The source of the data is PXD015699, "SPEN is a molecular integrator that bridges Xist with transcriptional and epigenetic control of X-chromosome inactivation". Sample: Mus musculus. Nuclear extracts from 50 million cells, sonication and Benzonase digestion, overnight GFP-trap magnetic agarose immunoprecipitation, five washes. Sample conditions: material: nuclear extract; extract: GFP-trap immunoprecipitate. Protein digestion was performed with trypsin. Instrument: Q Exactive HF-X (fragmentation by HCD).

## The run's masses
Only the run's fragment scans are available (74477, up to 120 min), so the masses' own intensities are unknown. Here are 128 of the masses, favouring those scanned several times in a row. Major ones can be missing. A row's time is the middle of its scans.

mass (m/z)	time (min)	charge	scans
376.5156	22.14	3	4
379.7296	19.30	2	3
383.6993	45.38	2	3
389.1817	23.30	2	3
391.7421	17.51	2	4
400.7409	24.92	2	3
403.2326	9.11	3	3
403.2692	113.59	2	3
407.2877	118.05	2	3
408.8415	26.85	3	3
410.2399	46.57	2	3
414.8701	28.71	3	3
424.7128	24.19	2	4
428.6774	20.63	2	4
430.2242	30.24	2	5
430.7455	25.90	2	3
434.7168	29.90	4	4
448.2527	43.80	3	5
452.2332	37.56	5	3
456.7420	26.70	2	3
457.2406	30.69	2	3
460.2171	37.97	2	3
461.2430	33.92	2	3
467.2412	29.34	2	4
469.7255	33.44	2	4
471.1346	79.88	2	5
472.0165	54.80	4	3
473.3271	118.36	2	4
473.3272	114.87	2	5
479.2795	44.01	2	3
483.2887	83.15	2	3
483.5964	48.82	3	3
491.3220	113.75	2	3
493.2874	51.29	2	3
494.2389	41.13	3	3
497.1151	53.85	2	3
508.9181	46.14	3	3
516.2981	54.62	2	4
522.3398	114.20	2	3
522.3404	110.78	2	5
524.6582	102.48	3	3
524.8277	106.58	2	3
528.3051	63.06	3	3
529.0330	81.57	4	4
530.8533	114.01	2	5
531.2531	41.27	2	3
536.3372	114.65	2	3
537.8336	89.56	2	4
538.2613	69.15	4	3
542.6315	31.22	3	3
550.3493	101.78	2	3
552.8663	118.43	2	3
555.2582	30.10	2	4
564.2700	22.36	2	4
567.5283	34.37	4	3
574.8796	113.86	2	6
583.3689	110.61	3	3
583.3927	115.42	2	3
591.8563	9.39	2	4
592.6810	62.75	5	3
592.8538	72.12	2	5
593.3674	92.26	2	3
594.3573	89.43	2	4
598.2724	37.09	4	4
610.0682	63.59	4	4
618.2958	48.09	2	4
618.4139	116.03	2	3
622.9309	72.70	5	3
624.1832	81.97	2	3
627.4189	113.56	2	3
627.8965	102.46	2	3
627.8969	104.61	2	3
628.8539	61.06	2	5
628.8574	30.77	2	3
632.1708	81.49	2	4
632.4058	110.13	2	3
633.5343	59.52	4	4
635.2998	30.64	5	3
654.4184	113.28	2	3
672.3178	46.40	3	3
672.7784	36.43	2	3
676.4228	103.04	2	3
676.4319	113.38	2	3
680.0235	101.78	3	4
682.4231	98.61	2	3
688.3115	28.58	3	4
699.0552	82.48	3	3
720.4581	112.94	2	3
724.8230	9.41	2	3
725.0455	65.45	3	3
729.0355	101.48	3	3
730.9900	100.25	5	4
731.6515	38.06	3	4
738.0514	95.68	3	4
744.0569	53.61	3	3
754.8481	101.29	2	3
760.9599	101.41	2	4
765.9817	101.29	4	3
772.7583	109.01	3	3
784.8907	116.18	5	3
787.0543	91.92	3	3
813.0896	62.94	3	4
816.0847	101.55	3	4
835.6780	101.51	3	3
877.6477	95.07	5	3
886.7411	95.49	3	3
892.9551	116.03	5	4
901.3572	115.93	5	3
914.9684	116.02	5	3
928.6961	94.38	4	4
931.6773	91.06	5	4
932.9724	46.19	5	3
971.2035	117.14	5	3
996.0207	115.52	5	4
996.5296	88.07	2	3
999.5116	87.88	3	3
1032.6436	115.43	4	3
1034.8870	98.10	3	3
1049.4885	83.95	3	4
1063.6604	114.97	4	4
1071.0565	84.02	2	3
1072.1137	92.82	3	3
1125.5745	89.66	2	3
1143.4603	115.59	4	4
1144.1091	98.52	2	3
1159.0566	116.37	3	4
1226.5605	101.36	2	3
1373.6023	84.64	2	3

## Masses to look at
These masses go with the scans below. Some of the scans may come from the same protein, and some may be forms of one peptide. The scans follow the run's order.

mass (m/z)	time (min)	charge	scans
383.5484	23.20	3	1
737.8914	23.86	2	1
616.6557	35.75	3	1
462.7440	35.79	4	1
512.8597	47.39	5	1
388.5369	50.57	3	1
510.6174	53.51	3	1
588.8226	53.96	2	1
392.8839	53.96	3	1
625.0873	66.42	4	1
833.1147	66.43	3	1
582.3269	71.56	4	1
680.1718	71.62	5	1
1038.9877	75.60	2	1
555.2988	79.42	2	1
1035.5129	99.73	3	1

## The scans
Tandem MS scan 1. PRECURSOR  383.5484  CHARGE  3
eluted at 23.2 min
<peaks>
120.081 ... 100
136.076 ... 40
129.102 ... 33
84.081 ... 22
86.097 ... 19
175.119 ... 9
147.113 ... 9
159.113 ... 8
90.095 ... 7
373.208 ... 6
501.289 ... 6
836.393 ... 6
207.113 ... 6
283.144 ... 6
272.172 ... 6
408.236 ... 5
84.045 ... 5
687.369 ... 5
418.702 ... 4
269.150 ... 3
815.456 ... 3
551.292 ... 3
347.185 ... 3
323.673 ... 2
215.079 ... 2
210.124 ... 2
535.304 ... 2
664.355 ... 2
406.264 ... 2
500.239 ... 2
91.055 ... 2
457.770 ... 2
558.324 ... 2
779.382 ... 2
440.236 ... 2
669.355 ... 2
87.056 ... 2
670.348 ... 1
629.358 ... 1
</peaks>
Best candidate: FSVKEGKPEK (prob. 0.99)
Source protein: Structural maintenance of chromosomes flexible hinge domain-containing protein 1 (Smchd1, Q6P5D8)
Interpreted peaks:
- imm(F), 120.08
- y1-18, 129.10
- imm(K-17), 84.08
- y1, 147.11
- y3, 373.21
- y9^2, 501.29
- a2, 207.11
- y7^2, 408.24
- imm(E-18), 84.05
- y6, 687.37
- y7, 815.46
- y8^2, 457.77
- y5, 558.32
- y6-18, 669.36
- y6-17, 670.35

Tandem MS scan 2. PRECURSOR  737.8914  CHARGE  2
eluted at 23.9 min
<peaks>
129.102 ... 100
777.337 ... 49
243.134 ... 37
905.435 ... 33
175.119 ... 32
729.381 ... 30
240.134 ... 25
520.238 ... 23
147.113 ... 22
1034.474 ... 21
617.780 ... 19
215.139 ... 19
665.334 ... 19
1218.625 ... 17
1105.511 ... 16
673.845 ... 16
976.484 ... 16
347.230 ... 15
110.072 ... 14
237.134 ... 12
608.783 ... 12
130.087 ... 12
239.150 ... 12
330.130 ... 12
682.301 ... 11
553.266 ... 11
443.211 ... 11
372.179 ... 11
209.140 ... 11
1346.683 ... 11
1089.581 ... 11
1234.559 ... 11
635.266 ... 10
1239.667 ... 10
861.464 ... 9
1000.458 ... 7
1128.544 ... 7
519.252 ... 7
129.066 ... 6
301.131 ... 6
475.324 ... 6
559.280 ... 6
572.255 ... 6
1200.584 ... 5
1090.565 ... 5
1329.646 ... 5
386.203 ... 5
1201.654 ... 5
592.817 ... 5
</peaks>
Best candidate: KQELDEQEKSLK (prob. 0.99)
Source protein: Structural maintenance of chromosomes flexible hinge domain-containing protein 1 (Smchd1, Q6P5D8)
Interpreted peaks:
- y1-18, 129.10
- prec-17^2, 729.38
- b2-17, 240.13
- y1, 147.11
- y11-17^2, 665.33
- y10, 1218.63
- y11^2, 673.85
- y8, 976.48
- y3, 347.23
- y1-17, 130.09
- b2-18, 239.15
- b6^2, 372.18
- y11, 1346.68
- y9, 1089.58
- y7, 861.46
- b8, 1000.46
- b9, 1128.54
- y4, 475.32
- y11-17, 1329.65
- b3, 386.20
Probably co-isolated: LEEAEKAADESER [z=2] - y1 175.12, b2 243.13, b4 443.21, y4 520.24, b5 572.26, y5 635.27, y7 777.34, y8 905.44, y9 1034.47, y10 1105.51, y11 1234.56

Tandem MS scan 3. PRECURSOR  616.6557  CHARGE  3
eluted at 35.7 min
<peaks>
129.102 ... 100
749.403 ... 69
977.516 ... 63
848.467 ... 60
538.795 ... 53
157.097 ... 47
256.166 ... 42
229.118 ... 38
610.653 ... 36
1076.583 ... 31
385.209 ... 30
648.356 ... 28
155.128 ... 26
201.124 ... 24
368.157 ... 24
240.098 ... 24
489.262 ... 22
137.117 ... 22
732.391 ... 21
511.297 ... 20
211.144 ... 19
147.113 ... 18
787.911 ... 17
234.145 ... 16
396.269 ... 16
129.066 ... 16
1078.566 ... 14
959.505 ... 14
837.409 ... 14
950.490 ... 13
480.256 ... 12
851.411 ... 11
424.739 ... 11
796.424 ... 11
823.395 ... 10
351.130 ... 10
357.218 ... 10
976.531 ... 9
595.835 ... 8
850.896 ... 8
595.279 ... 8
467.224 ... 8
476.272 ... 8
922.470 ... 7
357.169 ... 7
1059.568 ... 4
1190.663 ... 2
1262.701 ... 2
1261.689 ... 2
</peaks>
Best candidate: QQQMAALTKEKDELSK (prob. 0.99)
Source protein: Structural maintenance of chromosomes flexible hinge domain-containing protein 1 (Smchd1, Q6P5D8)
Interpreted peaks:
- y1-18, 129.10
- AAL internal, 256.17
- prec-18^3, 610.65
- b3-17, 368.16
- b2-17, 240.10
- y13^2, 732.39
- y1, 147.11
- y14-17^2, 787.91
- y2, 234.15
- y8-17, 959.51
- y8-17^2, 480.26
- y14^2, 796.42
- y8, 976.53
- y10^2, 595.84
- y4, 476.27
- y9-18, 1059.57
- y10, 1190.66
- y11 13C, 1262.70
- y11, 1261.69

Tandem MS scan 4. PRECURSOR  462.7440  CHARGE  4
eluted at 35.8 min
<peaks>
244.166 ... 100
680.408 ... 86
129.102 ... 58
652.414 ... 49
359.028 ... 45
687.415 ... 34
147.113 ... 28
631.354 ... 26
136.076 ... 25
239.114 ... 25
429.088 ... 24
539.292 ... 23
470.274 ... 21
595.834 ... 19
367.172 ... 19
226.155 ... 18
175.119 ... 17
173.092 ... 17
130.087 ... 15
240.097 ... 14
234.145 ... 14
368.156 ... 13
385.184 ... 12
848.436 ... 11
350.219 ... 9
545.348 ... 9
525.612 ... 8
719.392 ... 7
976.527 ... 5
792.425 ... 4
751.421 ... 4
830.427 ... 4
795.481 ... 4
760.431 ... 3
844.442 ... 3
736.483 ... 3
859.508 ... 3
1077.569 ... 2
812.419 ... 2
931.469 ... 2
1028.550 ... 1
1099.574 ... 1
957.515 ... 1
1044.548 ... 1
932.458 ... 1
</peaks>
The same neutral mass as scan 3, in a different charge state and at about the same time. Shared peaks include that scan's y1, y2, y8 and y10^2.
Best candidate: QQQMAALTKEKDELSK (prob. 0.99)
Source protein: Structural maintenance of chromosomes flexible hinge domain-containing protein 1 (Smchd1, Q6P5D8)
Interpreted peaks:
- y1-18, 129.10
- y1, 147.11
- y11^2, 631.35
- b2-18, 239.11
- y9^2, 539.29
- y10^2, 595.83
- b3-18, 367.17
- y1-17, 130.09
- b2-17, 240.10
- y2, 234.15
- b3-17, 368.16
- b3, 385.18
- y7, 848.44
- y6, 719.39
- y8, 976.53
- y7-18, 830.43
- y9, 1077.57

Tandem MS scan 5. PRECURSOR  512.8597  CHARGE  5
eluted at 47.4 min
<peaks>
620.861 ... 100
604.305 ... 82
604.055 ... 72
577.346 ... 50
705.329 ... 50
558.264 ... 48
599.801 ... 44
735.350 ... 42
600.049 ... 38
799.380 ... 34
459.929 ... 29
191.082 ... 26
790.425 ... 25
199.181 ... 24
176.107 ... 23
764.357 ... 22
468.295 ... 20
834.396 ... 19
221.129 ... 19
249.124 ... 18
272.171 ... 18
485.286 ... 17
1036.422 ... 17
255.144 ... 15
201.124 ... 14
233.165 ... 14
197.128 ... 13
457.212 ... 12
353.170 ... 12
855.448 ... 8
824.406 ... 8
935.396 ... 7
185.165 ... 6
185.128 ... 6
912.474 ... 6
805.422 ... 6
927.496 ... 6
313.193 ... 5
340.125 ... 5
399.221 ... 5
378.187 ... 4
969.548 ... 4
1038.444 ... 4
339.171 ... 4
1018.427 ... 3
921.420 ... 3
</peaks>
Best candidate: FTRQGDFESDHSGYVRPLPVPR (prob. 0.90)
Source protein: Structural maintenance of chromosomes flexible hinge domain-containing protein 1 (Smchd1, Q6P5D8)
Interpreted peaks:
- y11^2, 620.86
- y10^2, 577.35
- b6, 705.33
- y12^3, 459.93
- y14^2, 790.43
- y4, 468.30
- b7-18, 834.40
- a2, 221.13
- b2, 249.12
- y2, 272.17
- y2-17, 255.14
- RQGD internal, 457.21
- b6^2, 353.17
- SDH internal, 340.13

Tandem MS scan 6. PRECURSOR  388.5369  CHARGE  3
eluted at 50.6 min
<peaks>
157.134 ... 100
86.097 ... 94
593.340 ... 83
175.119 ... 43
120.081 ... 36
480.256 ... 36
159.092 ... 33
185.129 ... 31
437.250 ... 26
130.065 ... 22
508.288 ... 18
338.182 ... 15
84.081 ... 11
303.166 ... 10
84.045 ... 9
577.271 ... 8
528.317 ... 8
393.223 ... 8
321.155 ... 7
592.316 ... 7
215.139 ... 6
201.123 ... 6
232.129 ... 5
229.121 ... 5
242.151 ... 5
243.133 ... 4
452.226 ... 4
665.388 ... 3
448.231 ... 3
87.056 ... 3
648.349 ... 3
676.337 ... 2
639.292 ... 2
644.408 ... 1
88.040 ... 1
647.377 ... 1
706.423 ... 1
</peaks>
Best candidate: QLNNWAVYR (prob. 0.99)
Source protein: Structural maintenance of chromosomes flexible hinge domain-containing protein 1 (Smchd1, Q6P5D8)
Interpreted peaks:
- imm(L/I), 86.10
- y1, 175.12
- imm(W), 159.09
- y3, 437.25
- y4, 508.29
- y2, 338.18
- imm(Q-17), 84.05
- y2-17, 321.16
- b2, 242.15
- b4-18, 452.23
- imm(N), 87.06
- b5-17, 639.29

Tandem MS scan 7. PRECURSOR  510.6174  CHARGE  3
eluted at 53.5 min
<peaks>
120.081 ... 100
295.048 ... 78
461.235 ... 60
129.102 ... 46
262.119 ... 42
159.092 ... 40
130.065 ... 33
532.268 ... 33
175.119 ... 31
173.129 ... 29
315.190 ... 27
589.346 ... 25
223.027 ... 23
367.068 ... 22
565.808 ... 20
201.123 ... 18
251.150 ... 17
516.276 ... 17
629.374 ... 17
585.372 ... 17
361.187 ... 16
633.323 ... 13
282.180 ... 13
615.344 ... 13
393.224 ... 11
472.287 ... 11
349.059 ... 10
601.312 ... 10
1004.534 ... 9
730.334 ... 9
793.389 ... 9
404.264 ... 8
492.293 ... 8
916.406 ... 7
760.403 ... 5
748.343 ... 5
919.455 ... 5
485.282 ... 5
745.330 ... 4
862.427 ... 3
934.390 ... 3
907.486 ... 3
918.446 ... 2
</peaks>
Best candidate: LHFKPFGNPVFAR (prob. 0.99)
Source protein: Structural maintenance of chromosomes flexible hinge domain-containing protein 1 (Smchd1, Q6P5D8)
Interpreted peaks:
- imm(F), 120.08
- y1, 175.12
- y5, 589.35
- b2, 251.15
- y3, 393.22
- y9, 1004.53
- y4, 492.29
- y7, 760.40
- y8, 907.49

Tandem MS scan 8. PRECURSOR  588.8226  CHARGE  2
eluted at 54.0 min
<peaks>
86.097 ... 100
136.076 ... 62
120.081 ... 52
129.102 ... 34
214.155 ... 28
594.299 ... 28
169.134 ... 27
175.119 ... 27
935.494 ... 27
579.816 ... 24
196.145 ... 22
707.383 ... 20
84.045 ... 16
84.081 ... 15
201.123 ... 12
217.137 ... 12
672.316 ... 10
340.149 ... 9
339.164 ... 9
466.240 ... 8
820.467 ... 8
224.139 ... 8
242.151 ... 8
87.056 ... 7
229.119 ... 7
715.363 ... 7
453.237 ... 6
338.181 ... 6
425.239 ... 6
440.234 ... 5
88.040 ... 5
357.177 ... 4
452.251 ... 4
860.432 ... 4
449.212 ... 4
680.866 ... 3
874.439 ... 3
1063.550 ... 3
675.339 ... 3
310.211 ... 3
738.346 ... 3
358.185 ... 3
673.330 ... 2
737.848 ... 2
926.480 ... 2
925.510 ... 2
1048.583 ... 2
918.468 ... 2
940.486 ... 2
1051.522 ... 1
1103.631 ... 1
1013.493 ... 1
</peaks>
Best candidate: QIDLIQQYR (prob. 0.99)
Source protein: Structural maintenance of chromosomes flexible hinge domain-containing protein 1 (Smchd1, Q6P5D8)
Interpreted peaks:
- imm(L/I), 86.10
- imm(Y), 136.08
- a2, 214.16
- y4, 594.30
- y1, 175.12
- y7, 935.49
- prec-18^2, 579.82
- y5, 707.38
- imm(Q-17), 84.05
- ID-28 internal, 201.12
- b3-17, 340.15
- b3-18, 339.16
- y3, 466.24
- y6, 820.47
- b2-18, 224.14
- b2, 242.15
- ID internal, 229.12
- b4-17, 453.24
- y2, 338.18
- imm(D), 88.04
- b3, 357.18
- b4-18, 452.25
- y3-17, 449.21
- y8, 1048.58
- y7-17, 918.47

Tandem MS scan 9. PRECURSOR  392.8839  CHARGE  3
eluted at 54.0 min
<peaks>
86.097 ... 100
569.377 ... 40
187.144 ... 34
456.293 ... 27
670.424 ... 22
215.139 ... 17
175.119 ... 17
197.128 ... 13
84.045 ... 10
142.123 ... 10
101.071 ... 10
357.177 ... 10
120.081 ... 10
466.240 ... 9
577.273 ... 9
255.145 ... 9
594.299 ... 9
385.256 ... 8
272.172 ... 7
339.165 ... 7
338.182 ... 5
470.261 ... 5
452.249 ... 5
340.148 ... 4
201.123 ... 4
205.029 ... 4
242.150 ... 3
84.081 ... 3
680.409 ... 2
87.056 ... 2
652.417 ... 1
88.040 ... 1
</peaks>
Same neutral mass as scan 8, in a different charge state and at about the same time. Shared peaks include scan 8's b2, b3, y1, y2, y3 and y4.
Best candidate: QIDLIQQYR (prob. 0.99)
Source protein: Structural maintenance of chromosomes flexible hinge domain-containing protein 1 (Smchd1, Q6P5D8)
Interpreted peaks:
- imm(L/I), 86.10
- y1, 175.12
- imm(Q-17), 84.05
- a1, 101.07
- b3, 357.18
- y3, 466.24
- y4-17, 577.27
- y4, 594.30
- b3-18, 339.17
- y2, 338.18
- b4, 470.26
- b4-18, 452.25
- b3-17, 340.15
- b2, 242.15
- imm(D), 88.04
Probably co-isolated: ITLALPR [z=2] - b2 215.14, y2 272.17, y3 385.26, y4 456.29, y5 569.38, y6 670.42

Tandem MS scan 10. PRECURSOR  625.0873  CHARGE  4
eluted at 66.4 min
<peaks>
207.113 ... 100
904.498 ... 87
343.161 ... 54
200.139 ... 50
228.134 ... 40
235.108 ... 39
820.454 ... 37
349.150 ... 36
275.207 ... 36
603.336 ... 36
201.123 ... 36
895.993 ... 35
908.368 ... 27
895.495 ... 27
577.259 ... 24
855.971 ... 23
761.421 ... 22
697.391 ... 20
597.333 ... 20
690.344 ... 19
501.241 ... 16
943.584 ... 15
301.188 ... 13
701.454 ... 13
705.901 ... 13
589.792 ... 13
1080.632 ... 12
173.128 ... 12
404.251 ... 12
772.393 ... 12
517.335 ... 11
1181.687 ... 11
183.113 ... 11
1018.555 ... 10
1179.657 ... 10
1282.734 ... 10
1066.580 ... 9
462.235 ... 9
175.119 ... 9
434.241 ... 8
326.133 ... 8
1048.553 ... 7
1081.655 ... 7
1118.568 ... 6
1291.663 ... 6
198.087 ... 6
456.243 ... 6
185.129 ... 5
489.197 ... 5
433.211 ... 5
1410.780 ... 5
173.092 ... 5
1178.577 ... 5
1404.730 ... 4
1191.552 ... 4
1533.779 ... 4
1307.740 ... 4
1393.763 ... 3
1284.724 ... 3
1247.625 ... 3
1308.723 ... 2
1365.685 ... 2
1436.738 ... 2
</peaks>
Best candidate: AYNIDIPATQQTTHIEALLEKK (prob. 0.99)
Source protein: Structural maintenance of chromosomes flexible hinge domain-containing protein 1 (Smchd1, Q6P5D8)
Interpreted peaks:
- a2, 207.11
- y16^2, 904.50
- NID internal, 343.16
- NI-28 internal, 200.14
- NI internal, 228.13
- b2, 235.11
- y14^2, 820.45
- b3, 349.15
- y2, 275.21
- y16^3, 603.34
- y16-17^2, 895.99
- y16-18^2, 895.50
- b5, 577.26
- y15^2, 855.97
- y13-17^2, 761.42
- y12-17^2, 697.39
- b6, 690.34
- y8, 943.58
- y6, 701.45
- y12^2, 705.90
- y9, 1080.63
- y3, 404.25
- y4, 517.34
- y10, 1181.69
- y18^2, 1018.56
- y11, 1282.73
- y19-17^2, 1066.58
- b4, 462.24
- a4, 434.24
- NIDI internal, 456.24
- AL internal, 185.13
- AT internal, 173.09
- y12-17, 1393.76

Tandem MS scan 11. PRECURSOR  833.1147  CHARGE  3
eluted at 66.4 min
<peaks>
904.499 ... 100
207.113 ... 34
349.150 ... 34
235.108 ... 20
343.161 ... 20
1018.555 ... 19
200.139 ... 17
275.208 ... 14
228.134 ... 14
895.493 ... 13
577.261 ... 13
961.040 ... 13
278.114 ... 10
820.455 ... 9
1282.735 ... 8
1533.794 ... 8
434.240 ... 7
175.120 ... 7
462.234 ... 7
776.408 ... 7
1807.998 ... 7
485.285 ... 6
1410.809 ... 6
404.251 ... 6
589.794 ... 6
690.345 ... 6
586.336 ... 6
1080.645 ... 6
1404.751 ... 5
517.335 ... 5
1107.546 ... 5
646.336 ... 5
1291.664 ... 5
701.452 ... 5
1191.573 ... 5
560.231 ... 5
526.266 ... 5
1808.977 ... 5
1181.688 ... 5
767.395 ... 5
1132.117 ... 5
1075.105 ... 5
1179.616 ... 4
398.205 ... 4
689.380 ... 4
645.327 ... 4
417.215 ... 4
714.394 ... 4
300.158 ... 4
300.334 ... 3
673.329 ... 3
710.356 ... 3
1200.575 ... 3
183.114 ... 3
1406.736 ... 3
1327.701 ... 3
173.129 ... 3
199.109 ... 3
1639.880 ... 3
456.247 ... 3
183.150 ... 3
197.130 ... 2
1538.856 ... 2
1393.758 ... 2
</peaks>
Same neutral mass as scan 10, in a different charge state and at about the same time. The peaks in common include scan 10's y4, y6, y9, y10, y11, y14^2, y16^2 and y18^2.
Best candidate: AYNIDIPATQQTTHIEALLEKK (prob. 0.99)
Source protein: Structural maintenance of chromosomes flexible hinge domain-containing protein 1 (Smchd1, Q6P5D8)
Interpreted peaks:
- y16^2, 904.50
- a2, 207.11
- b3, 349.15
- b2, 235.11
- NID internal, 343.16
- y18^2, 1018.56
- NI-28 internal, 200.14
- y2, 275.21
- NI internal, 228.13
- y16-18^2, 895.49
- b5, 577.26
- y17^2, 961.04
- YN internal, 278.11
- y14^2, 820.46
- y11, 1282.74
- a4, 434.24
- b4, 462.23
- y16, 1808.00
- y3, 404.25
- b6, 690.35
- y9, 1080.65
- y4, 517.34
- y6, 701.45
- b5-17, 560.23
- y10, 1181.69
- y20^2, 1132.12
- y19^2, 1075.11
- PATQ internal, 398.21
- NIDI internal, 456.25
- y13, 1538.86
- y12-17, 1393.76

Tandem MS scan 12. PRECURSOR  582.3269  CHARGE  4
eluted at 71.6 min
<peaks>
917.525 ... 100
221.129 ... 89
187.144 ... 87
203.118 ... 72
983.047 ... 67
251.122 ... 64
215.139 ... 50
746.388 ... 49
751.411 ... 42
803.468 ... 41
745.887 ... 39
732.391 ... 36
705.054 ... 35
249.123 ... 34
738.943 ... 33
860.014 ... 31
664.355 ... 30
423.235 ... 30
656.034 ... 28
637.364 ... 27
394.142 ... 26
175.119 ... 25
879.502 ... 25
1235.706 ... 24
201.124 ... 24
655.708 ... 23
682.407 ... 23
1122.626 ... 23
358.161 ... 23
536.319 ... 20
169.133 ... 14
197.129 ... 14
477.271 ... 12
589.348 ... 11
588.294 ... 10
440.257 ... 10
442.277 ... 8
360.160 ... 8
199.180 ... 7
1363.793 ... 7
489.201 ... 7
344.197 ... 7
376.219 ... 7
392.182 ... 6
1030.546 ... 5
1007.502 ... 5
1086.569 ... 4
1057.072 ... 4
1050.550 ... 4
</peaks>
Best candidate: LTFMDLELKLKDKNTLFTR (prob. 0.99)
Source protein: Structural maintenance of chromosomes flexible hinge domain-containing protein 1 (Smchd1, Q6P5D8)
Interpreted peaks:
- y15^2, 917.53
- TF-28 internal, 221.13
- a2, 187.14
- y3-18^2, 203.12
- y16^2, 983.05
- b2, 215.14
- y6, 751.41
- y13^2, 803.47
- TF internal, 249.12
- y12^2, 738.94
- y14^2, 860.01
- y3, 423.24
- y5, 637.36
- FMD internal, 394.14
- y1, 175.12
- y7, 879.50
- y10, 1235.71
- y16^3, 655.71
- y11^2, 682.41
- y9, 1122.63
- DLE internal, 358.16
- y4, 536.32
- b2-18, 197.13
- y7^2, 440.26
- MDL internal, 360.16
- y11, 1363.79
- MDLE internal, 489.20
- b3-18, 344.20

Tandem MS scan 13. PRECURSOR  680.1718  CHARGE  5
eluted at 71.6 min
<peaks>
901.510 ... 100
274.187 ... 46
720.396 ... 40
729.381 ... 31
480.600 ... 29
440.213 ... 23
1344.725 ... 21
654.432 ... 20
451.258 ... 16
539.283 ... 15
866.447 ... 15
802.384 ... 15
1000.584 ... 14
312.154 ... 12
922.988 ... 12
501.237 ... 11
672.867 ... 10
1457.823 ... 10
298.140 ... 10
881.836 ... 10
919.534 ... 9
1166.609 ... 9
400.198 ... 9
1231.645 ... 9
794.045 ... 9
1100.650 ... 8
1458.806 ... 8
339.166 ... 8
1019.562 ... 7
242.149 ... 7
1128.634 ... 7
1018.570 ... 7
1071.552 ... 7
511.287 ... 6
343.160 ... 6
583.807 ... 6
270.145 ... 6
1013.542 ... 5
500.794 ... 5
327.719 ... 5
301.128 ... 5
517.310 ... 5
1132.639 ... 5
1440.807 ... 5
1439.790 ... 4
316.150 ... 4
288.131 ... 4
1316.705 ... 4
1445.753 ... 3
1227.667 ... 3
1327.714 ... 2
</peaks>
Best candidate: VNWTPEVNKEHLVQGLLPDVQVPTSVKDVR (prob. 0.90)
Source protein: Structural maintenance of chromosomes flexible hinge domain-containing protein 1 (Smchd1, Q6P5D8)
Interpreted peaks:
- y8, 901.51
- y2, 274.19
- y13^2, 720.40
- y13^3, 480.60
- PEVN internal, 440.21
- y8^2, 451.26
- PDVQV internal, 539.28
- b15^2, 866.45
- y9, 1000.58
- PDV internal, 312.15
- b16^2, 922.99
- b3, 400.20
- y10, 1128.63
- EVN internal, 343.16
- y9^2, 500.79
- NW internal, 301.13
- y4, 517.31
- y13, 1439.79

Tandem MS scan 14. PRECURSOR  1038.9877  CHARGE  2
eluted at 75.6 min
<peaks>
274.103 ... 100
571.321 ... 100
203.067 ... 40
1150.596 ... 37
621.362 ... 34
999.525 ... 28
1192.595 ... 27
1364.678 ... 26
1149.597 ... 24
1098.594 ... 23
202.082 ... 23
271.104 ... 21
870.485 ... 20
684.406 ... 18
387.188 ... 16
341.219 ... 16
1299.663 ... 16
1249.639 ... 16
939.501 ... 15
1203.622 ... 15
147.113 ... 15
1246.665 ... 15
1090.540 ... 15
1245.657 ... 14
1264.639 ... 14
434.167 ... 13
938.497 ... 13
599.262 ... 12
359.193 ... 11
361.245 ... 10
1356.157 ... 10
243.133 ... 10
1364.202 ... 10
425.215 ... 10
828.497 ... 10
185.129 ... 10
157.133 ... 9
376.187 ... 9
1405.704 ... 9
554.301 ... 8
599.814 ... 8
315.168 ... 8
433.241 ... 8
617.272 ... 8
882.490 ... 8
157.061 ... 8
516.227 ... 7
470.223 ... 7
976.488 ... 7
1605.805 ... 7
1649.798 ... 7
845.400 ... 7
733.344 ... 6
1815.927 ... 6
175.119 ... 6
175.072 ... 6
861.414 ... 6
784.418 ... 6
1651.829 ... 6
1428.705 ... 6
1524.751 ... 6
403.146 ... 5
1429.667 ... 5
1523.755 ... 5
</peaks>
Best candidate: unknown
A peptide near this m/z would explain some peaks: SDALETLGFLNHYQMKNPNGPYPYTLK [z=3] - y1 147.11, b2 203.07, b3 274.10, y3 361.25, b4 387.19, b5 516.23, y5 621.36, y8 938.50, y10 1149.60

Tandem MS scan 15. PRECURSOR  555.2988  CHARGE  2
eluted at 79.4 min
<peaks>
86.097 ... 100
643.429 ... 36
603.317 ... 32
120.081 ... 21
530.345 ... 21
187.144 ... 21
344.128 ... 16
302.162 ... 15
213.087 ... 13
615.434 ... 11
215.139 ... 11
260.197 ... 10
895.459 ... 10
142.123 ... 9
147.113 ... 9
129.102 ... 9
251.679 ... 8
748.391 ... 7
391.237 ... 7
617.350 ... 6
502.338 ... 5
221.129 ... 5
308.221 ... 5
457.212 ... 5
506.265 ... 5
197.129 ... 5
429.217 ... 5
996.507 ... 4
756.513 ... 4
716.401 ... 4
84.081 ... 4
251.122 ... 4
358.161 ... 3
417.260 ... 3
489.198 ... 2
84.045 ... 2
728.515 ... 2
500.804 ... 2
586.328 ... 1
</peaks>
Best candidate: LTFMDLELK (prob. 0.99)
Source protein: Structural maintenance of chromosomes flexible hinge domain-containing protein 1 (Smchd1, Q6P5D8)
Interpreted peaks:
- imm(L/I), 86.10
- imm(F), 120.08
- a2, 187.14
- b2, 215.14
- y2, 260.20
- y7, 895.46
- y1, 147.11
- y1-18, 129.10
- y6, 748.39
- y5, 617.35
- b2-18, 197.13
- y8, 996.51
- imm(K-17), 84.08
- DLE internal, 358.16
- MDLE internal, 489.20
- imm(E-18), 84.05

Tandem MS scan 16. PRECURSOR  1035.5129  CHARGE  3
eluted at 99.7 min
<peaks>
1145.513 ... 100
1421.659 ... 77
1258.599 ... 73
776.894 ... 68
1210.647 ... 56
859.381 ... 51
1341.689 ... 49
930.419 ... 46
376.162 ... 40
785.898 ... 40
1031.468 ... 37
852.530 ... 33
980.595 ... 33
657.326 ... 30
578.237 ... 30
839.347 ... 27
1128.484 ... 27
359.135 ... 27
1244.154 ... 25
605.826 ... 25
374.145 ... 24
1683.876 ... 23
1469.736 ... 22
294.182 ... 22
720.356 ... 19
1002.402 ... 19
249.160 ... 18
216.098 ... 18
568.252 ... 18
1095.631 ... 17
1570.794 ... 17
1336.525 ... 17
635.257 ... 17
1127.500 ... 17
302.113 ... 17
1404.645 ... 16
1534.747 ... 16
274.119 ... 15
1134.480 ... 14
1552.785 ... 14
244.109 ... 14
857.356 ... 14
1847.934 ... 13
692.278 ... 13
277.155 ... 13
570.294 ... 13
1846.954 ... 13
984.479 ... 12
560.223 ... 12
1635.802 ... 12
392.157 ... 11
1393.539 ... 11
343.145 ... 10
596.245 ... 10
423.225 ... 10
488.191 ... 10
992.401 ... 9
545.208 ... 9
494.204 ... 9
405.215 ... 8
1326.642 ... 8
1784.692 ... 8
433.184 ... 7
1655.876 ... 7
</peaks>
Best candidate: IINLREIQDDMQTLYINTASDSFEFK (prob. 0.99)
Source protein: Structural maintenance of chromosomes flexible hinge domain-containing protein 1 (Smchd1, Q6P5D8)
Interpreted peaks:
- y10, 1145.51
- y12, 1421.66
- y11, 1258.60
- b13-18^2, 776.89
- b10, 1210.65
- y7, 859.38
- b11, 1341.69
- y8, 930.42
- b13^2, 785.90
- y9, 1031.47
- b7, 852.53
- b8, 980.60
- y5, 657.33
- y10-17, 1128.48
- b10^2, 605.83
- b14, 1683.88
- b12, 1469.74
- y2, 294.18
- NT internal, 216.10
- b9, 1095.63
- b13, 1570.79
- y10-18, 1127.50
- y12-17, 1404.65
- y13, 1534.75
- b13-18, 1552.79
- y2-17, 277.16
- y4, 570.29
- b15, 1846.95
- y14, 1635.80
- y3, 423.23
- y3-18, 405.22
- a14, 1655.88

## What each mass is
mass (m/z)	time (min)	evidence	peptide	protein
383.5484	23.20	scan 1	FSVKEGKPEK	Smchd1
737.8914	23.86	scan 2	KQELDEQEKSLK	Smchd1
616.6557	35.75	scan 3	QQQMAALTKEKDELSK	Smchd1
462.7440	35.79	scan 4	QQQMAALTKEKDELSK	Smchd1
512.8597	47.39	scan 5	FTRQGDFESDHSGYVRPLPVPR	Smchd1
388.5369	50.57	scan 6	QLNNWAVYR	Smchd1
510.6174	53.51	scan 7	LHFKPFGNPVFAR	Smchd1
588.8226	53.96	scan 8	QIDLIQQYR	Smchd1
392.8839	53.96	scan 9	QIDLIQQYR	Smchd1
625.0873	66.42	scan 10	AYNIDIPATQQTTHIEALLEKK	Smchd1
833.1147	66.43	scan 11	AYNIDIPATQQTTHIEALLEKK	Smchd1
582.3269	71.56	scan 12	LTFMDLELKLKDKNTLFTR	Smchd1
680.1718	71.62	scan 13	VNWTPEVNKEHLVQGLLPDVQVPTSVKDVR	Smchd1
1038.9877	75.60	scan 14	unknown	-
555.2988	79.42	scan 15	LTFMDLELK	Smchd1
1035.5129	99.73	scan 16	IINLREIQDDMQTLYINTASDSFEFK	Smchd1

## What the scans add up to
- Scans 1, 2, 3, 4, 5, 6, 7, 8, 9, 10, 11, 12, 13, 15 and 16: 12 peptides of Structural maintenance of chromosomes flexible hinge domain-containing protein 1 (Smchd1, Q6P5D8). These scans cover residues 193-201, 205-226, 389-414, 526-544, 816-825, 1094-1123, 1621-1636, 1675-1696, 1800-1812, 1906-1914 and 1943-1954 of its 2007 residues.